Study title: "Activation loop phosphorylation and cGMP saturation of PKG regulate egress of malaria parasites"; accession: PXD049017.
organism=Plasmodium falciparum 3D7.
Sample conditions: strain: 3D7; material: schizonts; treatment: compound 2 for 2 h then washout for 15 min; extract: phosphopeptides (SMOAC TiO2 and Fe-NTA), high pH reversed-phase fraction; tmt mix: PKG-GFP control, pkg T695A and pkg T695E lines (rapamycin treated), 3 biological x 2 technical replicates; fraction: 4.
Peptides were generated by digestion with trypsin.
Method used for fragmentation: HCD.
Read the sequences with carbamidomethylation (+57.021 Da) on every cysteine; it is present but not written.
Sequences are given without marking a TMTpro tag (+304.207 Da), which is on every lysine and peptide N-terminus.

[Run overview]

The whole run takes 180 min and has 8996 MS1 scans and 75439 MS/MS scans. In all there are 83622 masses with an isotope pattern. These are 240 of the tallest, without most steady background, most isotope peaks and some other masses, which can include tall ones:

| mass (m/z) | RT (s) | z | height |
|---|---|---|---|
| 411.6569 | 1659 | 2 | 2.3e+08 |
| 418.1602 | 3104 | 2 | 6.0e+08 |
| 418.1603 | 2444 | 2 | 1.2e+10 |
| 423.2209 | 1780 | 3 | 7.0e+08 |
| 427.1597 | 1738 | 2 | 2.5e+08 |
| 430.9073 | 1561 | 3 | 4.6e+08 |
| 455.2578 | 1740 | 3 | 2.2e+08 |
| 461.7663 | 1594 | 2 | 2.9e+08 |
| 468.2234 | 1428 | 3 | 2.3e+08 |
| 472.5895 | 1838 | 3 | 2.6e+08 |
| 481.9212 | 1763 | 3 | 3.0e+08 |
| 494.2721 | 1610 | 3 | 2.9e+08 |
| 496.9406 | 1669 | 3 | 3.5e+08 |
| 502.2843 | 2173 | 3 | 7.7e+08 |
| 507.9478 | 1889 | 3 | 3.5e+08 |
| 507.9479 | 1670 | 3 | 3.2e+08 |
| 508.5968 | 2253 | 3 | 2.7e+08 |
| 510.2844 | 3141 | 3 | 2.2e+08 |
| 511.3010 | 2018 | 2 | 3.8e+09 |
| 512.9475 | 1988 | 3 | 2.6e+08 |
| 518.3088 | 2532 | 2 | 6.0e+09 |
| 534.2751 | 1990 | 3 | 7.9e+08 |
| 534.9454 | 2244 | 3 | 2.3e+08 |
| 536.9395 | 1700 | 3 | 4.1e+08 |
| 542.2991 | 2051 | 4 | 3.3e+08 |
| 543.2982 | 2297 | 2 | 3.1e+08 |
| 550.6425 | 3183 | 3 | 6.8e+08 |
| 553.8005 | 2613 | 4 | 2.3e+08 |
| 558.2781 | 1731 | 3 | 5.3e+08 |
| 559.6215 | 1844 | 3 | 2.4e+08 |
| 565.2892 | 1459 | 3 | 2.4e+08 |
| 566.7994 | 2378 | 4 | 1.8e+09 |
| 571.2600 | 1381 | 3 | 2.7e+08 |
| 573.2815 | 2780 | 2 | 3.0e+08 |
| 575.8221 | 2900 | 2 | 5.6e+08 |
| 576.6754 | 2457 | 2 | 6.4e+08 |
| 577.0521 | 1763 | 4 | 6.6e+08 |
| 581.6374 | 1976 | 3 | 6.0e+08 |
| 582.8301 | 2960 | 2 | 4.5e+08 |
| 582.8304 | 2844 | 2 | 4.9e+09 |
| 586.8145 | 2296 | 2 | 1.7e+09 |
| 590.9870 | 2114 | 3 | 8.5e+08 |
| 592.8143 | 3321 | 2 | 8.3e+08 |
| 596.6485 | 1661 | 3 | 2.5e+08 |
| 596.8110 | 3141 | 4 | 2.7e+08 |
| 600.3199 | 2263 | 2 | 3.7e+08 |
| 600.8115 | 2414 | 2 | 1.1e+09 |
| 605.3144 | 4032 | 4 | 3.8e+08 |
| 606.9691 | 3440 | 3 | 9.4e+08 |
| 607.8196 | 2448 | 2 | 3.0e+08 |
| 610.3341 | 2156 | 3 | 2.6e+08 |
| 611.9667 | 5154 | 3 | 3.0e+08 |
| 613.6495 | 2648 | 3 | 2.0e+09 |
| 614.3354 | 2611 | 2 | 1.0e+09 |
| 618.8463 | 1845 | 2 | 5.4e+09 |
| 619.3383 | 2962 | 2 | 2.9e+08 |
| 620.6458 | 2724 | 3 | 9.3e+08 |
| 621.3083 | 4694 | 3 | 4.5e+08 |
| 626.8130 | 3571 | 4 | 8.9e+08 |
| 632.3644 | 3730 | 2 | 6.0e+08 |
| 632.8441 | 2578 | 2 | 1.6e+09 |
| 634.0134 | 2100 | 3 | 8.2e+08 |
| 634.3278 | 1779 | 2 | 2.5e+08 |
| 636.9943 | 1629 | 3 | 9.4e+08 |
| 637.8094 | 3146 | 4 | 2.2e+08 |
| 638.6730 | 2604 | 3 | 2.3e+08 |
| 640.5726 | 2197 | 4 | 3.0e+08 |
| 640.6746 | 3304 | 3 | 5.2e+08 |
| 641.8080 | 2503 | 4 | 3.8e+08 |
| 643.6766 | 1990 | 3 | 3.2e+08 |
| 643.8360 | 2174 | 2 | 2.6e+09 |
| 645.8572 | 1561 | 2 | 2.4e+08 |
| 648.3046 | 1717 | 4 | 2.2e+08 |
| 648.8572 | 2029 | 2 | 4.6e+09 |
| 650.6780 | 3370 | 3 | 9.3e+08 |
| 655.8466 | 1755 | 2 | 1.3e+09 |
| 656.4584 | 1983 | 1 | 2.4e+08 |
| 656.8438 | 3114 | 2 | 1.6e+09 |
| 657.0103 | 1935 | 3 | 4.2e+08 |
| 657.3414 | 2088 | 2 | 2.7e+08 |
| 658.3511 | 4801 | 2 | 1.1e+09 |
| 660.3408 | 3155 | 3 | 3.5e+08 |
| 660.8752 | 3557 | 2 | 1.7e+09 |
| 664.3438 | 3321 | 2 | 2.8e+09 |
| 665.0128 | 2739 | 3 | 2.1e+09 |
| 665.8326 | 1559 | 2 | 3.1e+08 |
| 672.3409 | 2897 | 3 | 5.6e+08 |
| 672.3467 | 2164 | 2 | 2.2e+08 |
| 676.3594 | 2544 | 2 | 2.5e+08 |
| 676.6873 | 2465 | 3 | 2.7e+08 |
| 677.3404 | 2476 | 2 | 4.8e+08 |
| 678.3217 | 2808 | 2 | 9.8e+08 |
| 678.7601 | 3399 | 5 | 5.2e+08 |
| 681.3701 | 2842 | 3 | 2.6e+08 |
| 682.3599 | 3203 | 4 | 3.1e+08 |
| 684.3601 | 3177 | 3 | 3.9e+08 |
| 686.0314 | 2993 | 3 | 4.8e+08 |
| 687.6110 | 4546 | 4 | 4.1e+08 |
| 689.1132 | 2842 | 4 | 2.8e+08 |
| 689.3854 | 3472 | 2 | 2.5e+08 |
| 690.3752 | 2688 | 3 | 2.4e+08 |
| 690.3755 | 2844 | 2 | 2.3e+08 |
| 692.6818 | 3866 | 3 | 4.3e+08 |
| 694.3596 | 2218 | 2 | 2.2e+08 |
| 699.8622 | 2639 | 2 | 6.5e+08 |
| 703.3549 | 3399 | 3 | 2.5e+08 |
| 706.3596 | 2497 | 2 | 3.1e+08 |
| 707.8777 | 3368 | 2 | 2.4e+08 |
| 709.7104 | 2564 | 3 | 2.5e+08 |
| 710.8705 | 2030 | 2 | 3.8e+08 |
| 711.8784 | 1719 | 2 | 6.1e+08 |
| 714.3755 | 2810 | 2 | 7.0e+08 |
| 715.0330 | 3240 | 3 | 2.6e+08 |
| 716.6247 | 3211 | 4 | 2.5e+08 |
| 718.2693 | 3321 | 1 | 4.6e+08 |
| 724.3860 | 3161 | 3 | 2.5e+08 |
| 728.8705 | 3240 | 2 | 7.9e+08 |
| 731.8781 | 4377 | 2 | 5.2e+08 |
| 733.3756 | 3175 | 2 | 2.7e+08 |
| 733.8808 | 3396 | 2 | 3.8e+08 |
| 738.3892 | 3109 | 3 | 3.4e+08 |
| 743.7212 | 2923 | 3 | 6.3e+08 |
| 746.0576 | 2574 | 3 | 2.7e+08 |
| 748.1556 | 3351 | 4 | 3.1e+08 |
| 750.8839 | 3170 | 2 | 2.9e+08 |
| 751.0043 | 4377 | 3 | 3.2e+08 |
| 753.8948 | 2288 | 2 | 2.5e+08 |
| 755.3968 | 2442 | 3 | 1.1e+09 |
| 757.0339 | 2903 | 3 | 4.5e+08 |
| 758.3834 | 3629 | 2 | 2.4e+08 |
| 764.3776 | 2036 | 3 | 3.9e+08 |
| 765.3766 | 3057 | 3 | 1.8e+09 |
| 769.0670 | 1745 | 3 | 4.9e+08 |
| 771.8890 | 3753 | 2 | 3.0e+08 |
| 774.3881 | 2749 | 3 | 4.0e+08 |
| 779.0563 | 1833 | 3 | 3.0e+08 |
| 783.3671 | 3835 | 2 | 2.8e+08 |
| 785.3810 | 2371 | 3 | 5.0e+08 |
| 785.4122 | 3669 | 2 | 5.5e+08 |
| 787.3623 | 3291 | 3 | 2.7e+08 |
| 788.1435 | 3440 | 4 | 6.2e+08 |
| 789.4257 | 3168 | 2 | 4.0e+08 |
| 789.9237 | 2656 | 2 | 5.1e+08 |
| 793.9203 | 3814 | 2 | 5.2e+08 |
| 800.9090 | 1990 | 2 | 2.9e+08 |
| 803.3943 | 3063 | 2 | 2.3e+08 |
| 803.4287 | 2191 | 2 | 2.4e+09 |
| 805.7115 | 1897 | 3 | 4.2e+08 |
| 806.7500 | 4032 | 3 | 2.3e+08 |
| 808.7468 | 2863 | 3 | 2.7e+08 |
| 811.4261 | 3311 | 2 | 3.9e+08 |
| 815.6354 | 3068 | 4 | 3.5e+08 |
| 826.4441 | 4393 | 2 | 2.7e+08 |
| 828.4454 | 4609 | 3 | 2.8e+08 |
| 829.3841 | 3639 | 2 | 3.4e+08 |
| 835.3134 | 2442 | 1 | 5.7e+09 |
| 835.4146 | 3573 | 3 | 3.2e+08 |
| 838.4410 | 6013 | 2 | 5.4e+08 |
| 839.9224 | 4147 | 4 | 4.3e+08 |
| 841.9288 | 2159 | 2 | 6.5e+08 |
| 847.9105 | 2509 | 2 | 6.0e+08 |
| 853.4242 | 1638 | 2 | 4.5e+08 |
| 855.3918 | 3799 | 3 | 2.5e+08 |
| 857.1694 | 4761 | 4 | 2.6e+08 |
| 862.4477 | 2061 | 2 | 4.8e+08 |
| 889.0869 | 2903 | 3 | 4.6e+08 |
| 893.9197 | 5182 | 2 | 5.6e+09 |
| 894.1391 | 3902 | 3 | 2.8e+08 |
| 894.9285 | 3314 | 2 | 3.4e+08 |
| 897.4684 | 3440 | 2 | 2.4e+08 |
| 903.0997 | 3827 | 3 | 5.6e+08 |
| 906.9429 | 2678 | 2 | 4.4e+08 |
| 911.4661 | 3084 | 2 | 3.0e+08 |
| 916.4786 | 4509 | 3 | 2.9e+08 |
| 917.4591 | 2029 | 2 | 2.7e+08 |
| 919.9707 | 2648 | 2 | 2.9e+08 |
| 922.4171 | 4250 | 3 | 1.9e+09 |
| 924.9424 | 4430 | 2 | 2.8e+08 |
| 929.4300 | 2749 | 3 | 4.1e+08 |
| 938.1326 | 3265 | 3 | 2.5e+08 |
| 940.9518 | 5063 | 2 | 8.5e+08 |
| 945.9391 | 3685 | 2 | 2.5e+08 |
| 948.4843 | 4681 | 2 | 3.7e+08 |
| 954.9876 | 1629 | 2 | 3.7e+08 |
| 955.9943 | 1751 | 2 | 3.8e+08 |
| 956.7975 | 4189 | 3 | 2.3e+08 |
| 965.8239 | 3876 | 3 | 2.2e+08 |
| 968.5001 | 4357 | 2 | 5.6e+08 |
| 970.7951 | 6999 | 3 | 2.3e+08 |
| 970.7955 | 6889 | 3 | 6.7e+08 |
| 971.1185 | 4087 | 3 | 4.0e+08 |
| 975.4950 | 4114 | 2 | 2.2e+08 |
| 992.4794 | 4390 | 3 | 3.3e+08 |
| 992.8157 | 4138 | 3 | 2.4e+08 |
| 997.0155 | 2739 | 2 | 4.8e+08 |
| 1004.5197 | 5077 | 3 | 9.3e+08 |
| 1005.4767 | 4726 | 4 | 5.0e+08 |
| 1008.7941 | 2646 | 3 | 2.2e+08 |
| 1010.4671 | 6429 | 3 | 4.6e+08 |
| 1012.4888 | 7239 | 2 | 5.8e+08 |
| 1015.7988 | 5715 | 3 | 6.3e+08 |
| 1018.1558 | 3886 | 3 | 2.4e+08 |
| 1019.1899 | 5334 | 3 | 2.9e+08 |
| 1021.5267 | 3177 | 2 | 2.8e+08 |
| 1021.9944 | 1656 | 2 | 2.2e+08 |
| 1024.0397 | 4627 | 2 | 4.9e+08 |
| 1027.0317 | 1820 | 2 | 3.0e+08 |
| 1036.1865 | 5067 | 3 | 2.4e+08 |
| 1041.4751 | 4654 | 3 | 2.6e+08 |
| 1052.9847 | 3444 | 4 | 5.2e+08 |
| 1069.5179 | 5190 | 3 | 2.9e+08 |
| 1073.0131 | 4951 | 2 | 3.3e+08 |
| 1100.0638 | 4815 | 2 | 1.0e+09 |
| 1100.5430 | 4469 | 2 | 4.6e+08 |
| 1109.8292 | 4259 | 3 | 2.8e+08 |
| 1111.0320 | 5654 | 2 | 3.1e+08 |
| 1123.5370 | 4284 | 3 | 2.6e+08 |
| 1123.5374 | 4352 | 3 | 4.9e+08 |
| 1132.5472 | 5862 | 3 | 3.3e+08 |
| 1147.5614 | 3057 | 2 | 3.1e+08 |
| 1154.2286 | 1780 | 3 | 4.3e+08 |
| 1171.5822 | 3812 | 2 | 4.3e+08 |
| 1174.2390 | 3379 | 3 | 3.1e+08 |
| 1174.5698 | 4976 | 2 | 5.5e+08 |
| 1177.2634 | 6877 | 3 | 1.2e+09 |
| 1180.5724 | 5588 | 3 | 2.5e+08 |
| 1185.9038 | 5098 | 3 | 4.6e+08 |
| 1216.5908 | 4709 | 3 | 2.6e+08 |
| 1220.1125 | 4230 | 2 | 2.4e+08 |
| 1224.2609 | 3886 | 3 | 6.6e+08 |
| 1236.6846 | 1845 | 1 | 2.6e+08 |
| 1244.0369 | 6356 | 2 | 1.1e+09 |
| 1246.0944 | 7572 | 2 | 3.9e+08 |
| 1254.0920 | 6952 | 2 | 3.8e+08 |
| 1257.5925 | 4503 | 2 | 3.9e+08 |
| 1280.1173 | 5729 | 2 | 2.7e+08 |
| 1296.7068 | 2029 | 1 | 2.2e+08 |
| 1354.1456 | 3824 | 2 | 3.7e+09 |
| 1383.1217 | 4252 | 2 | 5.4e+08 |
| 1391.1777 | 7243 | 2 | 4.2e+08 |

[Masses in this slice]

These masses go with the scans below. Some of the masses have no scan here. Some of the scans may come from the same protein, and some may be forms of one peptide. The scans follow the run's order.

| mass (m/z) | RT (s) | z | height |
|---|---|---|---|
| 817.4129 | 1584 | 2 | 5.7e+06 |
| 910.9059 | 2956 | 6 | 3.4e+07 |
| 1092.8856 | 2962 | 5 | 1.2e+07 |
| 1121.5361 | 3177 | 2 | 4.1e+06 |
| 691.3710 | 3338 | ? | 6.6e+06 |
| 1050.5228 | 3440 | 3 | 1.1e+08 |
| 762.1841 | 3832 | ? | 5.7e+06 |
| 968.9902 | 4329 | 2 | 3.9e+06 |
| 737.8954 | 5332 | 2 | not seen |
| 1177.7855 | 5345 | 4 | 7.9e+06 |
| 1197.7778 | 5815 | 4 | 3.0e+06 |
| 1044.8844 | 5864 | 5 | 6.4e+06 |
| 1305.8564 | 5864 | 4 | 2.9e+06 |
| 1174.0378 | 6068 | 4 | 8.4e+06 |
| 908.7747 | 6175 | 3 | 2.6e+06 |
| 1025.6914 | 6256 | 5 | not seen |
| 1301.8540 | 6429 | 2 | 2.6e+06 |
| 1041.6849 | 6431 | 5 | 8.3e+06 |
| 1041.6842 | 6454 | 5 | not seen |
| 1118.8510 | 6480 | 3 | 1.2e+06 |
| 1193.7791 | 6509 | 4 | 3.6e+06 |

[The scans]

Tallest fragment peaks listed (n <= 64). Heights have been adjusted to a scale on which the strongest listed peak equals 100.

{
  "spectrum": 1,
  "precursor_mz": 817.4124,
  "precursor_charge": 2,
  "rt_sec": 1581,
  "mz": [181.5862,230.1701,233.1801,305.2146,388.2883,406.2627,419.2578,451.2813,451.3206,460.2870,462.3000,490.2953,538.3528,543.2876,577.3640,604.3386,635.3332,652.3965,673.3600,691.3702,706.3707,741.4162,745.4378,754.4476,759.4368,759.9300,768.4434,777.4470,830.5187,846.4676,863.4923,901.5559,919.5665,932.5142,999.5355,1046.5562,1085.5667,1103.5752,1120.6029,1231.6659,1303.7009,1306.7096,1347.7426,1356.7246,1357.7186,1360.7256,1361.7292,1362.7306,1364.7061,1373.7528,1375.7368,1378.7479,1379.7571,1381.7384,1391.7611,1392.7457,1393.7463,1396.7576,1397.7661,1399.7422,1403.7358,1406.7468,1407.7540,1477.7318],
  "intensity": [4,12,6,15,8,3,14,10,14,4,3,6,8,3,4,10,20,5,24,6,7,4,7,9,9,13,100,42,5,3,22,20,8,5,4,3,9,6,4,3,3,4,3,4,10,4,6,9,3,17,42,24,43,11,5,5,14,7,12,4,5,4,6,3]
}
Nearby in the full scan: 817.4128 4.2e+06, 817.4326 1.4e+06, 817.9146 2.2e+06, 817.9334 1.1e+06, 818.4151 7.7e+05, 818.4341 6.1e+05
Annotated peaks: 305.21 whole tag, 419.26 b1, 451.32 y1, 462.30 a2, 490.30 b2, 538.35 y2, 604.34 b3, 652.40 y3, 673.36 b4-H3PO4, 846.47 y5-NH3, 863.49 y5, 932.51 y6-H3PO4, 1046.56 y7-H3PO4
Best match: NANS(ph)PNNSK
Match confidence: very strong
Alternatives: none

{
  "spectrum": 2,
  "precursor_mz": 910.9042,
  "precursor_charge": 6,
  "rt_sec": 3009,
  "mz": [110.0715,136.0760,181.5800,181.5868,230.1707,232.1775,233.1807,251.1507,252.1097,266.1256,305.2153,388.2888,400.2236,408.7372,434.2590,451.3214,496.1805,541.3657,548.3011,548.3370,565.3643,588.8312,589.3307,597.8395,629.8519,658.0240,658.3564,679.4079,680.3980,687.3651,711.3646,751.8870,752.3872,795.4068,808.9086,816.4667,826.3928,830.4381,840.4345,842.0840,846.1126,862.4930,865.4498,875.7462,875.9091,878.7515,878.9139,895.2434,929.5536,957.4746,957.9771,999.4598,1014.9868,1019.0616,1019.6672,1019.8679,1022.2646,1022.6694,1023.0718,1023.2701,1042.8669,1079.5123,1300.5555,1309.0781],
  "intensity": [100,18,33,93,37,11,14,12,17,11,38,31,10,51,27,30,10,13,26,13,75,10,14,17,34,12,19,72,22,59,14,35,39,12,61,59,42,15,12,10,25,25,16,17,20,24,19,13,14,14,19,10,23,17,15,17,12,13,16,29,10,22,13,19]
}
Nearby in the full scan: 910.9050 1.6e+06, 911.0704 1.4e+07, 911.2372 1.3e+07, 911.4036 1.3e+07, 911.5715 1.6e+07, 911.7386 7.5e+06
Annotated peaks: 110.07 imm. H, 136.08 imm. Y, 251.15 int(HI), 252.11 int(HN), 266.13 int(QH), 305.22 whole tag, 400.22 y4-NH3 2+, 408.74 y4 2+, 434.26 b1, 451.32 y1, 496.18 int(DDQH), 548.30 b2, 548.34 y2-NH3, 565.36 y2, 589.33 y7-NH3 2+, 597.84 y7 2+, 629.85 b5 2+, 658.02 y11 3+, 658.36 y11 3+ isotope, 679.41 y3, 687.37 b6 2+, 711.36 b3, 751.89 b7 2+, 752.39 b7 2+ isotope, 808.91 b8 2+, 816.47 y4, 826.39 b4, 865.45 b9 2+, 929.55 y5, 957.47 b11-H3PO4 2+, 957.98 b11-H3PO4 2+ isotope, 1014.99 b12-H3PO4 2+, 1079.51 b13-H3PO4 2+
Best match: ENYDKDENIS(ph)DDENNDDQHNNS(ph)DKDDDQHIHNNK
Match confidence: very strong
Alternatives: none

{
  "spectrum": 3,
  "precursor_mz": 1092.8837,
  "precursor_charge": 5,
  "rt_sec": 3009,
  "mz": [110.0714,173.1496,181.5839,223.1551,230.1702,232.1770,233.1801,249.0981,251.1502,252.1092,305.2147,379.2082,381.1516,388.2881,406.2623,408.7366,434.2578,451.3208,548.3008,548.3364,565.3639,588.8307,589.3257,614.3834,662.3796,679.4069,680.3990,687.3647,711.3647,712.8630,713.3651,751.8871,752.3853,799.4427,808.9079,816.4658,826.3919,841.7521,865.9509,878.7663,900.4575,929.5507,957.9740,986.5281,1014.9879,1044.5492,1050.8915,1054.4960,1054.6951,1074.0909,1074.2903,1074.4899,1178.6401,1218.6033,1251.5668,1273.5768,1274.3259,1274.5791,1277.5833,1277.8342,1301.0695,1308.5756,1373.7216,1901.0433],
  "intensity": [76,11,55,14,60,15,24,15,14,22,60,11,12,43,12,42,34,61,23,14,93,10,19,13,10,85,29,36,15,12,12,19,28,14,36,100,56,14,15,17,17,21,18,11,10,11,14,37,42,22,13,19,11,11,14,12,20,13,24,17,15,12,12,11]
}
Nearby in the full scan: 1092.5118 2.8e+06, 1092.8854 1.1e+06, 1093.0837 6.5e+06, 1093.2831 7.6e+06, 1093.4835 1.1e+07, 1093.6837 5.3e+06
Same neutral mass as scan 2, at another charge and at about the same time. The peaks in common include that scan's b7 2+, b8 2+, y1, y2, y3, y4, y4 2+ and y5.
Annotated peaks: 110.07 imm. H, 223.16 int(HI-CO), 251.15 int(HI), 252.11 int(HN), 305.21 whole tag, 379.21 int(QHI), 381.15 int(DQH), 406.26 a1, 408.74 y4 2+, 434.26 b1, 451.32 y1, 548.30 b2, 548.34 y2-NH3, 565.36 y2, 589.33 y7-NH3 2+, 662.38 y3-NH3, 679.41 y3, 687.36 b6 2+, 711.36 b3, 712.86 y9 2+, 713.37 y9 2+ isotope, 751.89 b7 2+, 752.39 b7 2+ isotope, 799.44 y4-NH3, 808.91 b8 2+, 816.47 y4, 826.39 b4, 929.55 y5, 986.53 y11 2+, 1014.99 b12-H3PO4 2+, 1308.58 b17-H3PO4 2+, 1373.72 b6
Best match: ENYDKDENIS(ph)DDENNDDQHNNS(ph)DKDDDQHIHNNK
Match confidence: strong
Alternatives: none

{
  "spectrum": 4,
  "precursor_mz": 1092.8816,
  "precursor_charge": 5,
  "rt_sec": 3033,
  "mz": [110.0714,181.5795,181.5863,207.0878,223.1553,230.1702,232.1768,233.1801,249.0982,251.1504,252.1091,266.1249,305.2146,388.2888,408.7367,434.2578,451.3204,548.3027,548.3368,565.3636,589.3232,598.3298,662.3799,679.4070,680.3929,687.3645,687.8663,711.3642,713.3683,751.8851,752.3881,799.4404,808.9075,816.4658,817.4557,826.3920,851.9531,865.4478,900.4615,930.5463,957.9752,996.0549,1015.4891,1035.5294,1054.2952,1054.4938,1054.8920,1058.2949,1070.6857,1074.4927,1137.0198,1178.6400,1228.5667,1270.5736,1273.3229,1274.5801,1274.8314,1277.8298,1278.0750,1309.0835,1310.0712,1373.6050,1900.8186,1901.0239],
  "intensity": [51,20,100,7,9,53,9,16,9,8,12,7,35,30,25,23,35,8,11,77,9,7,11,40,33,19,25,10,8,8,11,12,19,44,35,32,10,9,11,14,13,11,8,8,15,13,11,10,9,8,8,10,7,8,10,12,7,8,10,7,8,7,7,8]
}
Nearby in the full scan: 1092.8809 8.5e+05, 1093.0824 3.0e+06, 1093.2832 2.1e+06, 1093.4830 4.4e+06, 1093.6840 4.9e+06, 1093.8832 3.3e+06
The same neutral mass as scan 2, in a different charge state and at about the same time. Shared peaks include that scan's b7 2+, b8 2+, b9 2+, y1, y2, y3, y4 and y4 2+.
Annotated peaks: 110.07 imm. H, 305.21 whole tag, 408.74 y4 2+, 434.26 b1, 451.32 y1, 548.30 b2, 548.34 y2-NH3, 565.36 y2, 589.32 y7-NH3 2+, 662.38 y3-NH3, 679.41 y3, 687.36 b6 2+, 687.87 b6 2+ isotope, 711.36 b3, 751.89 b7 2+, 752.39 b7 2+ isotope, 799.44 y4-NH3, 808.91 b8 2+, 816.47 y4, 826.39 b4, 865.45 b9 2+, 1035.53 y12-NH3 2+
Best match: ENYDKDENIS(ph)DDENNDDQHNNS(ph)DKDDDQHIHNNK
Match confidence: strong
Alternatives: none

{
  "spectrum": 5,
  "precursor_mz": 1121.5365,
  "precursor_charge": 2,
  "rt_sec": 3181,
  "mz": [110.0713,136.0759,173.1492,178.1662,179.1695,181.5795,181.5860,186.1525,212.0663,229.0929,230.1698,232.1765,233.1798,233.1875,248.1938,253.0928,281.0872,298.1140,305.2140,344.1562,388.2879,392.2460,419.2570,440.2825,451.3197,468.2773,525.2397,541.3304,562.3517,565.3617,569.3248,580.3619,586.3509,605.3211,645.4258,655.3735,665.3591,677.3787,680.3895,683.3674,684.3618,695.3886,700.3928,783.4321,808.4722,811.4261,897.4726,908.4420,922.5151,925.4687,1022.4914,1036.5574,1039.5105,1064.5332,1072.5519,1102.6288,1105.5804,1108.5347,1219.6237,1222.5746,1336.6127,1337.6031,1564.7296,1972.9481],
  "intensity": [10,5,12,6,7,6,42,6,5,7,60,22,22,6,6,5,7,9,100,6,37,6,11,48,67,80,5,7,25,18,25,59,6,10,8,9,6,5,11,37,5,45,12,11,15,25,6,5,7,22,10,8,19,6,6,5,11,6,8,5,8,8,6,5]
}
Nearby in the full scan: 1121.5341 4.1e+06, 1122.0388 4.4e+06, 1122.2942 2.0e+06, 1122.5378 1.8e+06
Annotated peaks: 136.08 imm. Y, 229.09 int(NN), 305.21 whole tag, 344.16 int(TNQ), 440.28 a1, 451.32 y1, 468.28 b1, 541.33 a2, 562.35 y2-H2O, 569.32 b2, 580.36 y2, 655.37 a3, 665.36 b3-H2O, 677.38 y3-H2O, 683.37 b3, 695.39 y3, 783.43 a4, 808.47 y4, 811.43 b4, 897.47 a5, 908.44 b5-NH3, 922.52 y5, 925.47 b5, 1022.49 b6-NH3, 1036.56 y6, 1039.51 b6, 1072.55 p-H3PO4 2+, 1105.58 y7-H3PO4, 1108.53 b7-H3PO4, 1219.62 y8-H3PO4, 1222.57 b8-H3PO4, 1336.61 b9-H3PO4, 1564.73 b11-H3PO4
Best match: YTNQNNS(ph)NNIDEK
Match confidence: very strong
Alternatives: none

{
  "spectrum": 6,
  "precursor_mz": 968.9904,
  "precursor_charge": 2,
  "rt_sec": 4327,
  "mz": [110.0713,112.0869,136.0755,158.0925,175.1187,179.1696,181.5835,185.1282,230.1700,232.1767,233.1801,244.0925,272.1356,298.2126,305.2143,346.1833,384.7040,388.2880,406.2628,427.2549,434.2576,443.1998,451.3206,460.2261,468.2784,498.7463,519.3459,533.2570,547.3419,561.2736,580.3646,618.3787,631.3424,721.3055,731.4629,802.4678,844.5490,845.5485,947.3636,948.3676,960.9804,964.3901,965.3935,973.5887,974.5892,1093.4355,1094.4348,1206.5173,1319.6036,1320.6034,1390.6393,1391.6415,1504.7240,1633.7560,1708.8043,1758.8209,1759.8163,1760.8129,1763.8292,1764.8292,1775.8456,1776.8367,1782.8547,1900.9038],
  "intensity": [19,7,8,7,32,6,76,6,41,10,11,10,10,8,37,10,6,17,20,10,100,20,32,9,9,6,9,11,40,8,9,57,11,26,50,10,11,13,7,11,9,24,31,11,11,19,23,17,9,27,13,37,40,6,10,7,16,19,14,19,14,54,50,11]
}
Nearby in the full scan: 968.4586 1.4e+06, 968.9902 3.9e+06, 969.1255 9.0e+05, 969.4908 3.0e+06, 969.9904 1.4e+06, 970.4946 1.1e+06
Annotated peaks: 112.09 imm. R-NH3, 158.09 y1-NH3, 175.12 y1, 272.14 y2-NH3, 298.21 int(IAL), 305.21 whole tag, 346.18 y3, 406.26 a1, 427.25 int(ALIE), 434.26 b1, 443.20 y4-NH3, 460.23 y4, 519.35 a2, 547.34 b2, 561.27 y5, 618.38 b3, 721.31 y6, 731.46 b4, 844.55 b5, 947.36 y8-NH3, 964.39 y8, 973.59 b6, 974.59 b6 isotope, 1093.44 y9, 1094.43 y9 isotope, 1206.52 y10, 1319.60 y11, 1390.64 y12
Best match: EIALIENECTNGNR
Match confidence: very strong
Alternatives: none

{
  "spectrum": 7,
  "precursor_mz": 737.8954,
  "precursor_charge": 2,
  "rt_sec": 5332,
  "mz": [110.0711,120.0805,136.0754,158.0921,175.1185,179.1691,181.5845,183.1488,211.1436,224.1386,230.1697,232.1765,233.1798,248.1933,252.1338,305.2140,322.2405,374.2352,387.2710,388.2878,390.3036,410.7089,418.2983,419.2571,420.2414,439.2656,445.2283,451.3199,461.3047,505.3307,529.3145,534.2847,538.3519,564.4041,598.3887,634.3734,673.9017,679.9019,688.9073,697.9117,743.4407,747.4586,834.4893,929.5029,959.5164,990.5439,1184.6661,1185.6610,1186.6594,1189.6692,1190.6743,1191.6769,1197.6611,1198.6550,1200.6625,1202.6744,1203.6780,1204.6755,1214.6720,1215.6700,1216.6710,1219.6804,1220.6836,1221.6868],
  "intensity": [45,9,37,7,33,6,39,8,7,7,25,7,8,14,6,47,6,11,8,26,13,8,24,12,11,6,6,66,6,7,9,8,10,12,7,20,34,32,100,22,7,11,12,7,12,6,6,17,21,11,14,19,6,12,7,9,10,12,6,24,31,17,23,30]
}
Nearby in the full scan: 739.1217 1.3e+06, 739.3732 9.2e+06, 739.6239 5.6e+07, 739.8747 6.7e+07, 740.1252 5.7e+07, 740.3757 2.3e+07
Annotated peaks: 158.09 y1-NH3, 175.12 y1, 305.21 whole tag, 387.27 y3, 390.30 a1, 418.30 b1, 505.33 b2, 634.37 b3, 688.91 p-H3PO4 2+, 743.44 y7-H3PO4, 747.46 b4, 834.49 b5, 959.52 y9-H3PO4, 990.54 b7-H3PO4
Best match: ISEISSS(ph)LVR
Match confidence: moderate
Alternatives: ISEISS(ph)SLVR (very weak)

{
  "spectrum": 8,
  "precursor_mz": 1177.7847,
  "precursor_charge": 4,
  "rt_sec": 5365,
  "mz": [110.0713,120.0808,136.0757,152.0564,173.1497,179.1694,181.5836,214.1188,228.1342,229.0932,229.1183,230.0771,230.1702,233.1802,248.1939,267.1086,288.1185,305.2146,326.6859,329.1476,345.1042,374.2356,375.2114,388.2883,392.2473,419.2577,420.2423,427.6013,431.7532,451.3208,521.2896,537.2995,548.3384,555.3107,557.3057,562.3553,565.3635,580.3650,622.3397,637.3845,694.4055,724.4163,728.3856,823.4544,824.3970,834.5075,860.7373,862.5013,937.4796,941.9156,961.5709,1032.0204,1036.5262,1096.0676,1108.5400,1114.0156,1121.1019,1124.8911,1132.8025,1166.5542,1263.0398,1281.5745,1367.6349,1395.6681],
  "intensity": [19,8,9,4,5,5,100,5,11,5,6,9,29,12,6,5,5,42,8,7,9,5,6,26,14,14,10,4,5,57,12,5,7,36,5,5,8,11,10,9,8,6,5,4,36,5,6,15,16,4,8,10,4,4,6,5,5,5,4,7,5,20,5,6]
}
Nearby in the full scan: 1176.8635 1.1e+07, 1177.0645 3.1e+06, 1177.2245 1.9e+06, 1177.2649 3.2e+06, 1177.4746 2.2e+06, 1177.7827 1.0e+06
Annotated peaks: 110.07 imm. H, 120.08 imm. F, 305.21 whole tag, 329.15 int(NVD), 345.10 int(NDD), 392.25 b1, 451.32 y1, 521.29 b2, 562.36 y2-H2O, 580.37 y2, 622.34 b3, 694.41 y3, 823.45 y4, 824.40 b5, 937.48 b6, 1166.55 b8, 1281.57 b9
Best match: SETSDINDDLINVDM(ox)HEFSNNEKDES(ph)SDENEK
Match confidence: very weak
Alternatives: SETSDINDDLINVDM(ox)HEFSNNEKDESS(ph)DENEK (very weak); SETSDINDDLINVDM(ox)HEFS(ph)NNEKDESSDENEK (very weak)

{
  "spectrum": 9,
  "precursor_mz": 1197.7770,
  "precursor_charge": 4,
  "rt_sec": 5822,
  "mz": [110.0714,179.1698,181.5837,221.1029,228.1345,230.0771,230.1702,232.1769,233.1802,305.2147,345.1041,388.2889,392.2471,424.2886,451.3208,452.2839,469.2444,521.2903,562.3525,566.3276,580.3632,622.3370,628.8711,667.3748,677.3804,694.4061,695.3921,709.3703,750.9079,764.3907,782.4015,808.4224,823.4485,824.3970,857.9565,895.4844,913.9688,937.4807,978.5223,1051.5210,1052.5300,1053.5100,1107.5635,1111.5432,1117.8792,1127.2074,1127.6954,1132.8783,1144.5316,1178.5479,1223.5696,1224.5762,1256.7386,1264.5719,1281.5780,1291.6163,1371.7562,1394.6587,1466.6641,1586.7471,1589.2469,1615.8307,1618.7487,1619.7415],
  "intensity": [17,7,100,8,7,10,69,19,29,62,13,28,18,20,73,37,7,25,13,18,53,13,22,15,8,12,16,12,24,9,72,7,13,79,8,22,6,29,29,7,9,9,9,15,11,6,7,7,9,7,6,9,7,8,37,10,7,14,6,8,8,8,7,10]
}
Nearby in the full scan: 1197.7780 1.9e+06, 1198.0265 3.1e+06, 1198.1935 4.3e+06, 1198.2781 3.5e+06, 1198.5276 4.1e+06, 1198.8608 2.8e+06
Annotated peaks: 110.07 imm. H, 305.21 whole tag, 345.10 int(NDD), 392.25 b1, 451.32 y1, 521.29 b2, 562.35 y2-H2O, 580.36 y2, 622.34 b3, 677.38 y3-NH3, 694.41 y3, 709.37 b4, 823.45 y4, 824.40 b5, 937.48 b6, 1051.52 b7, 1052.53 b7 isotope, 1223.57 y8-H3PO4, 1224.58 y8-H3PO4 isotope, 1281.58 b9, 1394.66 b10
Best match: SETSDINDDLINVDM(ox)HEFS(ph)NNEKDESS(ph)DENEK
Match confidence: weak
Alternatives: SETSDINDDLINVDM(ox)HEFS(ph)NNEKDES(ph)SDENEK (weak); SETSDINDDLINVDM(ox)HEFSNNEKDES(ph)S(ph)DENEK (very weak)

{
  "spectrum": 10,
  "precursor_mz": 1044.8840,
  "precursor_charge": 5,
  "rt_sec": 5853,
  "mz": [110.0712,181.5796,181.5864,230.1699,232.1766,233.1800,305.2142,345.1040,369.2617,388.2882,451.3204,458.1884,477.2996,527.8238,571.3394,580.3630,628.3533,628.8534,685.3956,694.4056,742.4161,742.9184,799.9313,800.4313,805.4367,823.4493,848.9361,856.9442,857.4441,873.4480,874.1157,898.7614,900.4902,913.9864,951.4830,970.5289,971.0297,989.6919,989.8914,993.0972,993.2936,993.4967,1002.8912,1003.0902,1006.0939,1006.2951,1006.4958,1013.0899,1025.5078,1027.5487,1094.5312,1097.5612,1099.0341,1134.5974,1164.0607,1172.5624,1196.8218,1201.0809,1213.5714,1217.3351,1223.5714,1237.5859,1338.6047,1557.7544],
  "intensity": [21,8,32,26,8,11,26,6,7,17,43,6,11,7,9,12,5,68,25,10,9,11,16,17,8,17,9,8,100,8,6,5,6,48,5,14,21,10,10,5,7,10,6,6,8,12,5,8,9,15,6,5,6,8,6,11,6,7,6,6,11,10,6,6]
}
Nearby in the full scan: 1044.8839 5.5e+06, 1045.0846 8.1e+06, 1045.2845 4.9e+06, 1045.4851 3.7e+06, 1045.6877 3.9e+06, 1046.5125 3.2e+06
Annotated peaks: 110.07 imm. H, 305.21 whole tag, 345.10 int(NDD), 369.26 b1 2+, 451.32 y1, 458.19 int(DIND), 477.30 b3 2+, 527.82 b4 2+, 571.34 b5 2+, 580.36 y2, 628.85 b6 2+, 685.40 b7 2+, 694.41 y3, 742.42 b8 2+, 742.92 b8 2+ isotope, 799.93 b9 2+, 800.43 b9 2+ isotope, 805.44 y4-H2O, 823.45 y4, 848.94 b10-NH3 2+, 857.44 b10 2+, 913.99 b11 2+, 970.53 b12 2+, 971.03 b12 2+ isotope, 1025.51 y6, 1027.55 b13 2+, 1094.53 y7-H3PO4, 1134.60 b15 2+, 1223.57 y8-H3PO4, 1338.60 y9-H3PO4
Best match: KSETSDINDDLINVDM(ox)HEFS(ph)NNEKDES(ph)SDENEK
Match confidence: strong
Alternatives: none

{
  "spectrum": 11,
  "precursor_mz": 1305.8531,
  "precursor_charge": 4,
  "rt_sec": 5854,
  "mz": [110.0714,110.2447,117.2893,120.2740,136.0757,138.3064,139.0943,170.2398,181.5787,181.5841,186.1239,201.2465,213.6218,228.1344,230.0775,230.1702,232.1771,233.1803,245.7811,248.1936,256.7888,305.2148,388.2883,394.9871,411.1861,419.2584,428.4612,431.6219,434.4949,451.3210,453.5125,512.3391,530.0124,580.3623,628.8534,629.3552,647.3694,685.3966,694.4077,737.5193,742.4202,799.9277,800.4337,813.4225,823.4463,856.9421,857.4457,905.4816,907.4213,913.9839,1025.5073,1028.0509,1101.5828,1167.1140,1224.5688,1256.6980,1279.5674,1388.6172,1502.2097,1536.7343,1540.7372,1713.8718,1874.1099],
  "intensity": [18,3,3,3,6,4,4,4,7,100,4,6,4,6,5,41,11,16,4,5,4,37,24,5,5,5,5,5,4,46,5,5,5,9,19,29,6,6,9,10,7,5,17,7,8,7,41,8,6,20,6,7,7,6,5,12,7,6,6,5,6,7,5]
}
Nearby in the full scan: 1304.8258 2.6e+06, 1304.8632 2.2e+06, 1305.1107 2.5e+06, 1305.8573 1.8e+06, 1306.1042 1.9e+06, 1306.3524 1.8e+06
The same neutral mass as scan 10, at another charge and at about the same time. The peaks in common include that scan's b9 2+, b10 2+, b11 2+, y1, y2, y3, y4 and y6.
Annotated peaks: 110.07 imm. H, 305.21 whole tag, 451.32 y1, 580.36 y2, 628.85 b6 2+, 629.36 b6 2+ isotope, 685.40 b7 2+, 694.41 y3, 737.52 b1, 742.42 b8 2+, 799.93 b9 2+, 823.45 y4, 857.45 b10 2+, 905.48 b11-NH3 2+, 913.98 b11 2+, 1025.51 y6, 1256.70 b6, 1713.87 b10
Best match: KSETSDINDDLINVDM(ox)HEFS(ph)NNEKDES(ph)SDENEK
Match confidence: moderate
Alternatives: KSETSDINDDLINVDM(ox)HEFSNNEKDES(ph)S(ph)DENEK (very weak)

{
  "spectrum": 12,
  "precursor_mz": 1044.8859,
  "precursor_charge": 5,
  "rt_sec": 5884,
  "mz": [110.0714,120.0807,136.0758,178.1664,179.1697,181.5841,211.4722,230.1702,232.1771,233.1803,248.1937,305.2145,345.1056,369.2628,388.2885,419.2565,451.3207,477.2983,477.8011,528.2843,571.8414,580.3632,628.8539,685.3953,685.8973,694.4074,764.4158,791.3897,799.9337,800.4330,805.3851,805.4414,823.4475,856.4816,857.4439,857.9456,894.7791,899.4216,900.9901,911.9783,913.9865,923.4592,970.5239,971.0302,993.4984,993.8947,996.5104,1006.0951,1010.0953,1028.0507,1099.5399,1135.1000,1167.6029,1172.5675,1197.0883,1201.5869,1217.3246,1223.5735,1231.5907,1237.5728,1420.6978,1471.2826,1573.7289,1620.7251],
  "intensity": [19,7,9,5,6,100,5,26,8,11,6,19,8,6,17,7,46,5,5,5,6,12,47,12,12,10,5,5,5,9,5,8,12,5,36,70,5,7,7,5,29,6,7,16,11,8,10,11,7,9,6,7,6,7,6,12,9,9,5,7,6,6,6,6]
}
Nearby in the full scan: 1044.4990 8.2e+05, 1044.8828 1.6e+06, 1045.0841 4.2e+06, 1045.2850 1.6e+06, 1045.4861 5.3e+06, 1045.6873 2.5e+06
Annotated peaks: 110.07 imm. H, 120.08 imm. F, 305.21 whole tag, 345.11 int(NDD), 369.26 b1 2+, 451.32 y1, 477.30 b3 2+, 477.80 b3 2+ isotope, 580.36 y2, 628.85 b6 2+, 685.40 b7 2+, 685.90 b7 2+ isotope, 694.41 y3, 799.93 b9 2+, 800.43 b9 2+ isotope, 805.44 y4-H2O, 823.45 y4, 857.44 b10 2+, 857.95 b10 2+ isotope, 913.99 b11 2+, 970.52 b12 2+, 971.03 b12 2+ isotope, 1223.57 y8-H3PO4
Best match: KSETSDINDDLINVDM(ox)HEFS(ph)NNEKDES(ph)SDENEK
Match confidence: weak
Alternatives: KSETSDINDDLINVDM(ox)HEFS(ph)NNEKDESS(ph)DENEK (weak)

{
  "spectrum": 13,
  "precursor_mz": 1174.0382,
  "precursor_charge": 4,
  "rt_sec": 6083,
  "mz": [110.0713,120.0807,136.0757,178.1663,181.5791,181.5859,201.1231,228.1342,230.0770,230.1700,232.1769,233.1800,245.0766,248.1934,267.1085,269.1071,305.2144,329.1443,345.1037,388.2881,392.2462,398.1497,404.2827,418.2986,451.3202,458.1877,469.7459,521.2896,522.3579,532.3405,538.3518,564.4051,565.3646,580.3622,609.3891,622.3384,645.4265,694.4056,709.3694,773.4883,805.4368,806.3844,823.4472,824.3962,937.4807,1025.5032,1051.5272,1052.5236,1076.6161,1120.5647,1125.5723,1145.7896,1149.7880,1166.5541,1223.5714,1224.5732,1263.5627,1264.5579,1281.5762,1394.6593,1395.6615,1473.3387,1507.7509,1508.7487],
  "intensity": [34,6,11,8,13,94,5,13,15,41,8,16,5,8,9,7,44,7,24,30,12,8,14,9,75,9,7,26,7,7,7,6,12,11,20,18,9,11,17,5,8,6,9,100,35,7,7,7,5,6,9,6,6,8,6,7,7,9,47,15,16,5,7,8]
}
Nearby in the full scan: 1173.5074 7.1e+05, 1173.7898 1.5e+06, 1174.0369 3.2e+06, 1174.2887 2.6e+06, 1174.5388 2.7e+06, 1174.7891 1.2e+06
Annotated peaks: 110.07 imm. H, 120.08 imm. F, 228.13 int(IN), 230.08 int(ND), 245.08 int(DE), 267.11 int(HE), 269.11 int(MH), 305.21 whole tag, 329.14 int(NVD), 345.10 int(NDD), 392.25 b1, 398.15 int(MHE), 451.32 y1, 458.19 int(DIND), 469.75 y5 2+, 521.29 b2, 580.36 y2, 622.34 b3, 694.41 y3, 709.37 b4, 805.44 y4-H2O, 806.38 b5-H2O, 823.45 y4, 824.40 b5, 937.48 b6, 1025.50 y6, 1051.53 b7, 1052.52 b7 isotope, 1166.55 b8, 1223.57 y8-H3PO4, 1224.57 y8-H3PO4 isotope, 1263.56 b9-H2O, 1264.56 b9-NH3, 1281.58 b9, 1394.66 b10, 1395.66 b10 isotope, 1507.75 b11, 1508.75 b11 isotope
Best match: SETSDINDDLINVDMHEFSNNEKDES(ph)SDENEK picked at isotope +1
Match confidence: moderate
Alternatives: SETSDINDDLINVDMHEFS(ph)NNEKDESSDENEK picked at isotope +1 (very weak); SETSDINDDLINVDMHEFSNNEKDESS(ph)DENEK picked at isotope +1 (very weak)

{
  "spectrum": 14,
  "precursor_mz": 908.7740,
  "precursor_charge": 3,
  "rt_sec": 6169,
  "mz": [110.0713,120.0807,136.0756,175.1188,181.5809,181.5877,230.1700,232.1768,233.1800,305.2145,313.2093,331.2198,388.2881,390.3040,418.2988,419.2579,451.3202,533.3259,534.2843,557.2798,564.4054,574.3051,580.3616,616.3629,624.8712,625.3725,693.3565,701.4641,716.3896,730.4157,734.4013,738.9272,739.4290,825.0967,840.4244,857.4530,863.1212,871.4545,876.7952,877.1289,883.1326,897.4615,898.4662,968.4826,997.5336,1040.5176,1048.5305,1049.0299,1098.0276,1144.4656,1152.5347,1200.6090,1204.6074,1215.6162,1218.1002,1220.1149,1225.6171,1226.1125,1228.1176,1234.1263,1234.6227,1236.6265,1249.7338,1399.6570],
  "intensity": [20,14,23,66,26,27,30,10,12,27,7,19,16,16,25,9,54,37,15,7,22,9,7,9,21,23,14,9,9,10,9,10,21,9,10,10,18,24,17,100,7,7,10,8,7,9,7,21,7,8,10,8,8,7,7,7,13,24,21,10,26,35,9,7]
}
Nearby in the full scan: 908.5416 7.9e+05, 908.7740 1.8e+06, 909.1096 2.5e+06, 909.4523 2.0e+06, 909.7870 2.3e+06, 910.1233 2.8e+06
Annotated peaks: 110.07 imm. H, 136.08 imm. Y, 305.21 whole tag, 419.26 b1, 451.32 y1, 534.28 b2, 564.41 y2, 701.46 y3, 716.39 b4-H2O, 734.40 b4, 897.46 b5
Best match: NDISYVQEDS(ph)DIMEHIK
Match confidence: moderate
Alternatives: NDISY(ph)VQEDSDIMEHIK (very weak)

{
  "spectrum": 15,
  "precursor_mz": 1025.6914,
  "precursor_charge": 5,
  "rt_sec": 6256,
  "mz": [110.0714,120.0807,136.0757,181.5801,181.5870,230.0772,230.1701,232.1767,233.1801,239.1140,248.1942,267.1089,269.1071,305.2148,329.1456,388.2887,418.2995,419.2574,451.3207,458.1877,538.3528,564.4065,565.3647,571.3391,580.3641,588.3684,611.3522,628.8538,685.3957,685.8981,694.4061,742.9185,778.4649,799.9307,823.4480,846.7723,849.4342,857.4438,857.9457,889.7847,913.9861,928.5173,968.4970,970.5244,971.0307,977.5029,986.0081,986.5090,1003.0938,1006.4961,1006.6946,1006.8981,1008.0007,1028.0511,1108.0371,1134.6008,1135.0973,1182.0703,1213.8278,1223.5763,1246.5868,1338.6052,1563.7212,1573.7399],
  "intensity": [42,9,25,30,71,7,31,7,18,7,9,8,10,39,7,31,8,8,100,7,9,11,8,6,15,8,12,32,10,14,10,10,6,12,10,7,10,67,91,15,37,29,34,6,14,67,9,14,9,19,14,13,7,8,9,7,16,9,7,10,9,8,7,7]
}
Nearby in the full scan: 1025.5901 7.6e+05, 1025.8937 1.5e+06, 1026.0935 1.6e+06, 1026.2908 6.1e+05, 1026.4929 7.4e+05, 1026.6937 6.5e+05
Annotated peaks: 110.07 imm. H, 120.08 imm. F, 305.21 whole tag, 329.15 int(NVD), 451.32 y1, 458.19 int(DIND), 571.34 b5 2+, 580.36 y2, 628.85 b6 2+, 685.40 b7 2+, 685.90 b7 2+ isotope, 694.41 y3, 799.93 b9 2+, 823.45 y4, 857.44 b10 2+, 857.95 b10 2+ isotope, 913.99 b11 2+, 970.52 b12 2+, 971.03 b12 2+ isotope, 1108.04 y14-H3PO4 2+, 1134.60 b15 2+, 1135.10 b15 2+ isotope, 1223.58 y8-H3PO4, 1338.61 y9-H3PO4
Best match: KSETSDINDDLINVDMHEFSNNEKDESS(ph)DENEK
Match confidence: weak
Alternatives: KSETSDINDDLINVDMHEFSNNEKDES(ph)SDENEK (very weak)

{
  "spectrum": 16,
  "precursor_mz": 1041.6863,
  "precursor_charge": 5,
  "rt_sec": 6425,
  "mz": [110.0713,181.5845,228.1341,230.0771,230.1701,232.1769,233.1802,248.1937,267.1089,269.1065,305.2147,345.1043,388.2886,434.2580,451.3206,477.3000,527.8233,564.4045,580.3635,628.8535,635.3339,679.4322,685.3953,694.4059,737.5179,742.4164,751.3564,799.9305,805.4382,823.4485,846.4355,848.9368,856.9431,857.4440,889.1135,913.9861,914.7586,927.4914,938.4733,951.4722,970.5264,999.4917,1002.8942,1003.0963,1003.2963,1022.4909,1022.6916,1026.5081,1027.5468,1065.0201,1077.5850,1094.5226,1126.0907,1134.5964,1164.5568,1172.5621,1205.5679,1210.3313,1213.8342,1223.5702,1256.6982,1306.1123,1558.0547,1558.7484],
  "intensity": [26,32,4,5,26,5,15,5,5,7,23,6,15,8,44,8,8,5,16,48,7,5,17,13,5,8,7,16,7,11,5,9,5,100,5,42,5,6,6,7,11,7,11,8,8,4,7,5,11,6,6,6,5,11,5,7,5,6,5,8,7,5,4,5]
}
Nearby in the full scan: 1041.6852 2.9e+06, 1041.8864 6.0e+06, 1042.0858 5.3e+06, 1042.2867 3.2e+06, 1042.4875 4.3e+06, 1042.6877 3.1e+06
Relative to scan 10, the neutral mass is about 15.99 Da lighter. Shared peaks include scan 10's b11 2+, b12 2+, b13 2+, b15 2+, y1, y2, y3 and y4.
Annotated peaks: 110.07 imm. H, 228.13 int(IN), 230.08 int(ND), 267.11 int(HE), 269.11 int(MH), 305.21 whole tag, 345.10 int(NDD), 451.32 y1, 477.30 b3 2+, 527.82 b4 2+, 580.36 y2, 628.85 b6 2+, 685.40 b7 2+, 694.41 y3, 737.52 b1, 742.42 b8 2+, 799.93 b9 2+, 805.44 y4-H2O, 823.45 y4, 848.94 b10-NH3 2+, 857.44 b10 2+, 889.11 b18 3+, 913.99 b11 2+, 938.47 y5, 970.53 b12 2+, 1027.55 b13 2+, 1094.52 y7-H3PO4, 1126.09 b15-NH3 2+, 1134.60 b15 2+, 1223.57 y8-H3PO4, 1256.70 b6
Best match: KSETSDINDDLINVDMHEFS(ph)NNEKDESS(ph)DENEK
Match confidence: weak
Alternatives: KSETSDINDDLINVDMHEFS(ph)NNEKDES(ph)SDENEK (weak)

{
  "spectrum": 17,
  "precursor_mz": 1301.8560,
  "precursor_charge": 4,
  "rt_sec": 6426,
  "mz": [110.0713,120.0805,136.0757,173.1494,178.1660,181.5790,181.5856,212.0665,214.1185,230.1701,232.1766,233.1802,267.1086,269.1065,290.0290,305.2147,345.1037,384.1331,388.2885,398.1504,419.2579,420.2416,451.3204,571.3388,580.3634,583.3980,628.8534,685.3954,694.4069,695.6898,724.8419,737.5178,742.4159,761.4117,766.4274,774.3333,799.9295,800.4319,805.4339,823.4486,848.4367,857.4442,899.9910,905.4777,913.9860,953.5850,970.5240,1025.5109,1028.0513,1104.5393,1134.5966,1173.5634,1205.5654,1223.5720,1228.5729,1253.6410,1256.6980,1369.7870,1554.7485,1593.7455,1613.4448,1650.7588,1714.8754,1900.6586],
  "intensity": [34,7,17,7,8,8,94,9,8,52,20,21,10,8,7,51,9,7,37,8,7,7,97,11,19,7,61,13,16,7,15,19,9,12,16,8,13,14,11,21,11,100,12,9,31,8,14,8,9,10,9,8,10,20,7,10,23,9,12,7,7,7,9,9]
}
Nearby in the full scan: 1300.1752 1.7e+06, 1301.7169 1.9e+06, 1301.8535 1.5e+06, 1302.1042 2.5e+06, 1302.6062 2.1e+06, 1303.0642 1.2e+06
Against scan 10, this peptide measures about 15.99 Da lighter. Shared peaks include that scan's b11 2+, b12 2+, b15 2+, y1, y2, y3, y4 and y6.
Annotated peaks: 110.07 imm. H, 120.08 imm. F, 214.12 int(NV), 267.11 int(HE), 269.11 int(MH), 305.21 whole tag, 345.10 int(NDD), 384.13 int(DMH), 398.15 int(MHE), 451.32 y1, 571.34 b5 2+, 580.36 y2, 628.85 b6 2+, 685.40 b7 2+, 694.41 y3, 737.52 b1, 742.42 b8 2+, 799.93 b9 2+, 800.43 b9 2+ isotope, 805.43 y4-H2O, 823.45 y4, 848.44 b10-H2O 2+, 857.44 b10 2+, 905.48 b11-NH3 2+, 913.99 b11 2+, 953.59 b3, 970.52 b12 2+, 1025.51 y6, 1134.60 b15 2+, 1223.57 y8-H3PO4, 1256.70 b6, 1369.79 b7
Best match: KSETSDINDDLINVDMHEFS(ph)NNEKDES(ph)SDENEK
Match confidence: strong
Alternatives: KSETSDINDDLINVDMHEFS(ph)NNEKDESS(ph)DENEK (very weak)

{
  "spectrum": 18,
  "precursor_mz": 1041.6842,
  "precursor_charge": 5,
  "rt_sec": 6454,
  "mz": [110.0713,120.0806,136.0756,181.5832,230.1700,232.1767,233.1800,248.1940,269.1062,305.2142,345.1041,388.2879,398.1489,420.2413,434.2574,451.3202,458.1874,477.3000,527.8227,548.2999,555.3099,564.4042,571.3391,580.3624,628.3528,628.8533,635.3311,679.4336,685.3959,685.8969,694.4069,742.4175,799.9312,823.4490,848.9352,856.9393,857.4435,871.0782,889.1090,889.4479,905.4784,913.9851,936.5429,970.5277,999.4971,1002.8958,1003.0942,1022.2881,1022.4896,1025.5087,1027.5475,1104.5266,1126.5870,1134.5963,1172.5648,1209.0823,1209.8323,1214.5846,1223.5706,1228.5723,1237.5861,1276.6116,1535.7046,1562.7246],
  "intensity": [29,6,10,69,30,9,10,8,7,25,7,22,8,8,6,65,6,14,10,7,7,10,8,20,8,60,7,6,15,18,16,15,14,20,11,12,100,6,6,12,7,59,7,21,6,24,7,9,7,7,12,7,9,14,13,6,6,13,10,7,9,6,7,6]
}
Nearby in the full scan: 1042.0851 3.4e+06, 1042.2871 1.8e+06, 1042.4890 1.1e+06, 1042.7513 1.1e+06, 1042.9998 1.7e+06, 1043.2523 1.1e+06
The same neutral mass as scan 17, in a different charge state and at about the same time. The peaks in common include that scan's b11 2+, b12 2+, b15 2+, y1, y2, y3, y4 and y6.
Annotated peaks: 110.07 imm. H, 120.08 imm. F, 269.11 int(MH), 305.21 whole tag, 345.10 int(NDD), 398.15 int(MHE), 451.32 y1, 458.19 int(DIND), 477.30 b3 2+, 527.82 b4 2+, 571.34 b5 2+, 580.36 y2, 628.85 b6 2+, 685.40 b7 2+, 685.90 b7 2+ isotope, 694.41 y3, 742.42 b8 2+, 799.93 b9 2+, 823.45 y4, 848.94 b10-NH3 2+, 857.44 b10 2+, 889.11 b18 3+, 889.45 b18 3+ isotope, 905.48 b11-NH3 2+, 913.99 b11 2+, 970.53 b12 2+, 1025.51 y6, 1027.55 b13 2+, 1134.60 b15 2+, 1223.57 y8-H3PO4
Best match: KSETSDINDDLINVDMHEFS(ph)NNEKDES(ph)SDENEK
Match confidence: strong
Alternatives: KSETSDINDDLINVDMHEFS(ph)NNEKDESS(ph)DENEK (very weak)

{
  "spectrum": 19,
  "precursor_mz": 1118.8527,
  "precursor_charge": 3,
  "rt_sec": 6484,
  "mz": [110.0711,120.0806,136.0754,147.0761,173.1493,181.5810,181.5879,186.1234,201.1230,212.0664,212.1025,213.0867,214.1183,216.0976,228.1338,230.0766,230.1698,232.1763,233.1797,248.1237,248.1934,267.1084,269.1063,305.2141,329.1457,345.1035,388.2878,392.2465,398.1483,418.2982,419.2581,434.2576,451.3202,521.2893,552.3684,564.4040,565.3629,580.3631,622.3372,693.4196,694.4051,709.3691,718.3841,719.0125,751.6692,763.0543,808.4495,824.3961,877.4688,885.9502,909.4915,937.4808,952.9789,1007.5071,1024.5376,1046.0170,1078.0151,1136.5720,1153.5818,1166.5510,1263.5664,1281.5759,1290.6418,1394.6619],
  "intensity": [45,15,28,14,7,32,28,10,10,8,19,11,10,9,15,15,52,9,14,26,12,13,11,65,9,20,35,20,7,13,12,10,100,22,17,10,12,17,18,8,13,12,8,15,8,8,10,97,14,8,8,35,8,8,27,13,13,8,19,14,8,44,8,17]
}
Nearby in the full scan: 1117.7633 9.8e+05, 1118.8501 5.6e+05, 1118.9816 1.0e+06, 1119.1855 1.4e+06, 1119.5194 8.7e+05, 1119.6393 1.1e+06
Compared with scan 18, the neutral mass is about 1849.85 Da lighter. Shared peaks include that scan's y1, y2 and y3.
Annotated peaks: 110.07 imm. H, 120.08 imm. F, 186.12 int(NV-CO), 214.12 int(NV), 228.13 int(IN), 230.08 int(ND), 267.11 int(HE), 269.11 int(MH), 305.21 whole tag, 329.15 int(NVD), 345.10 int(NDD), 392.25 b1, 398.15 int(MHE), 451.32 y1, 521.29 b2, 580.36 y2, 622.34 b3, 694.41 y3, 709.37 b4, 808.45 y4, 824.40 b5, 877.47 y5-H3PO4, 909.49 a6, 937.48 b6, 1024.54 y6-H3PO4, 1046.02 y15-H3PO4 2+, 1153.58 y7-H3PO4, 1166.55 b8, 1263.57 b9-H2O, 1281.58 b9, 1290.64 y8-H3PO4, 1394.66 b10
Best match: SETSDINDDLINVDMHEFS(ph)NNEK
Match confidence: very strong
Alternatives: none

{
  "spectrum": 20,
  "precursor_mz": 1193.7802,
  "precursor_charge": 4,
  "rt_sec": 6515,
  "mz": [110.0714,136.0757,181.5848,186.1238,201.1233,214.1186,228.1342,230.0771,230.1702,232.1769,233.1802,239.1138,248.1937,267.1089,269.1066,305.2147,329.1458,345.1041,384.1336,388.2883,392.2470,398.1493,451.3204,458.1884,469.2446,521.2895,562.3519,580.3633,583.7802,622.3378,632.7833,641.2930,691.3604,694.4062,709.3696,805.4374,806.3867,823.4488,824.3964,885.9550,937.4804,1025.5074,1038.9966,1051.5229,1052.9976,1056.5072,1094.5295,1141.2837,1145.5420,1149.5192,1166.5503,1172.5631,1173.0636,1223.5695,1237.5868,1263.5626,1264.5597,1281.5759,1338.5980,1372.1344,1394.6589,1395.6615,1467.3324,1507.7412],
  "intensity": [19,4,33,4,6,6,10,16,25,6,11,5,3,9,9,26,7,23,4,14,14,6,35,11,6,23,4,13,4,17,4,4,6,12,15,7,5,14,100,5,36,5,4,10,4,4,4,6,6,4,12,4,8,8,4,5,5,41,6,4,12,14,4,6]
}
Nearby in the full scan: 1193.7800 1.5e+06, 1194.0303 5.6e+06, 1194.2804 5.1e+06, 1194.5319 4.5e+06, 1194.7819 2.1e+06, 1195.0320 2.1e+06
Compared with scan 18, this peptide measures about 432.29 Da lighter. Recurring here: that scan's y1, y2, y3, y4 and y6.
Annotated peaks: 110.07 imm. H, 186.12 int(NV-CO), 214.12 int(NV), 228.13 int(IN), 230.08 int(ND), 239.11 int(HE-CO), 267.11 int(HE), 269.11 int(MH), 305.21 whole tag, 329.15 int(NVD), 345.10 int(NDD), 384.13 int(DMH), 392.25 b1, 398.15 int(MHE), 451.32 y1, 458.19 int(DIND), 521.29 b2, 562.35 y2-H2O, 580.36 y2, 622.34 b3, 691.36 b4-H2O, 694.41 y3, 709.37 b4, 805.44 y4-H2O, 806.39 b5-H2O, 823.45 y4, 824.40 b5, 885.96 y10-H3PO4 2+, 937.48 b6, 1025.51 y6, 1051.52 b7, 1094.53 y7-H3PO4, 1149.52 b8-NH3, 1166.55 b8, 1223.57 y8-H3PO4, 1263.56 b9-H2O, 1264.56 b9-NH3, 1281.58 b9, 1338.60 y9-H3PO4, 1394.66 b10, 1395.66 b10 isotope, 1507.74 b11
Best match: SETSDINDDLINVDMHEFS(ph)NNEKDES(ph)SDENEK
Match confidence: strong
Alternatives: none

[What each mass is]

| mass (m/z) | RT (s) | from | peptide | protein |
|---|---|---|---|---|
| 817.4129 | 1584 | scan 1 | NANS(ph)PNNSK | AP2 domain transcription factor, putative (Q8IKR9) |
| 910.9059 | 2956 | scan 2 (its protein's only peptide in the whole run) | ENYDKDENIS(ph)DDENNDDQHNNS(ph)DKDDDQHIHNNK | WD repeat-containing protein (Q8IBJ8) (rests on one peptide) |
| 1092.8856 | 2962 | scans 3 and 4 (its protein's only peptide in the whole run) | ENYDKDENIS(ph)DDENNDDQHNNS(ph)DKDDDQHIHNNK | WD repeat-containing protein (Q8IBJ8) (rests on one peptide) |
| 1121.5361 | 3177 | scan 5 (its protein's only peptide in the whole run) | YTNQNNS(ph)NNIDEK | Uncharacterized protein (Q8IHV9) (rests on one peptide) |
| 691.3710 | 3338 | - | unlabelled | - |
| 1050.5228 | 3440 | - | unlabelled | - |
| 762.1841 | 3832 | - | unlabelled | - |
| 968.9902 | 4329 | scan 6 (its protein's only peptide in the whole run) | EIALIENECTNGNR | Eukaryotic translation initiation factor 3 subunit E (Q8I3I5) (rests on one peptide) |
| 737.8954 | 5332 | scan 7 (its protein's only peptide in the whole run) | ISEISSS(ph)LVR (site uncertain) | 60S ribosomal protein L18a (Q8IDS6) (rests on one peptide) |
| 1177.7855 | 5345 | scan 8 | SETSDINDDLINVDM(ox)HEFSNNEKDES(ph)SDENEK (site uncertain) | GPCR-like receptor SR25 (Q8IBW3) |
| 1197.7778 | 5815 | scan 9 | SETSDINDDLINVDM(ox)HEFS(ph)NNEKDESS(ph)DENEK (site uncertain) | GPCR-like receptor SR25 (Q8IBW3) |
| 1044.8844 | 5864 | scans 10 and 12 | KSETSDINDDLINVDM(ox)HEFS(ph)NNEKDES(ph)SDENEK | GPCR-like receptor SR25 (Q8IBW3) |
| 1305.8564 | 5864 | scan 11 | KSETSDINDDLINVDM(ox)HEFS(ph)NNEKDES(ph)SDENEK (site uncertain) | GPCR-like receptor SR25 (Q8IBW3) |
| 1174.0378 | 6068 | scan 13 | SETSDINDDLINVDMHEFSNNEKDES(ph)SDENEK picked at isotope +1 (site uncertain) | GPCR-like receptor SR25 (Q8IBW3) |
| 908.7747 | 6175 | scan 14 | NDISYVQEDS(ph)DIMEHIK (site uncertain) | AP2 domain transcription factor, putative (Q8IKR9) |
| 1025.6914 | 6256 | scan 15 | KSETSDINDDLINVDMHEFSNNEKDESS(ph)DENEK (site uncertain) | GPCR-like receptor SR25 (Q8IBW3) |
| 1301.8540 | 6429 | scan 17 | KSETSDINDDLINVDMHEFS(ph)NNEKDES(ph)SDENEK (site uncertain) | GPCR-like receptor SR25 (Q8IBW3) |
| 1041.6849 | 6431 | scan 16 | KSETSDINDDLINVDMHEFS(ph)NNEKDESS(ph)DENEK (site uncertain) | GPCR-like receptor SR25 (Q8IBW3) |
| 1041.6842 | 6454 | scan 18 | KSETSDINDDLINVDMHEFS(ph)NNEKDES(ph)SDENEK (site uncertain) | GPCR-like receptor SR25 (Q8IBW3) |
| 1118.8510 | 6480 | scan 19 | SETSDINDDLINVDMHEFS(ph)NNEK | GPCR-like receptor SR25 (Q8IBW3) |
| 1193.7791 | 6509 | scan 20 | SETSDINDDLINVDMHEFS(ph)NNEKDES(ph)SDENEK | GPCR-like receptor SR25 (Q8IBW3) |

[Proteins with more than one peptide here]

- Scans 1 and 14: 2 peptides of AP2 domain transcription factor, putative (PF3D7_1456000, Q8IKR9). These scans cover residues 97-113 and 1289-1297 of its 1374 residues.
- Scans 8, 9, 10, 11, 12, 13, 15, 16, 17, 18, 19 and 20: 3 peptides of GPCR-like receptor SR25 (PF3D7_0713400, Q8IBW3). These scans cover residues 81-113 of its 357 residues.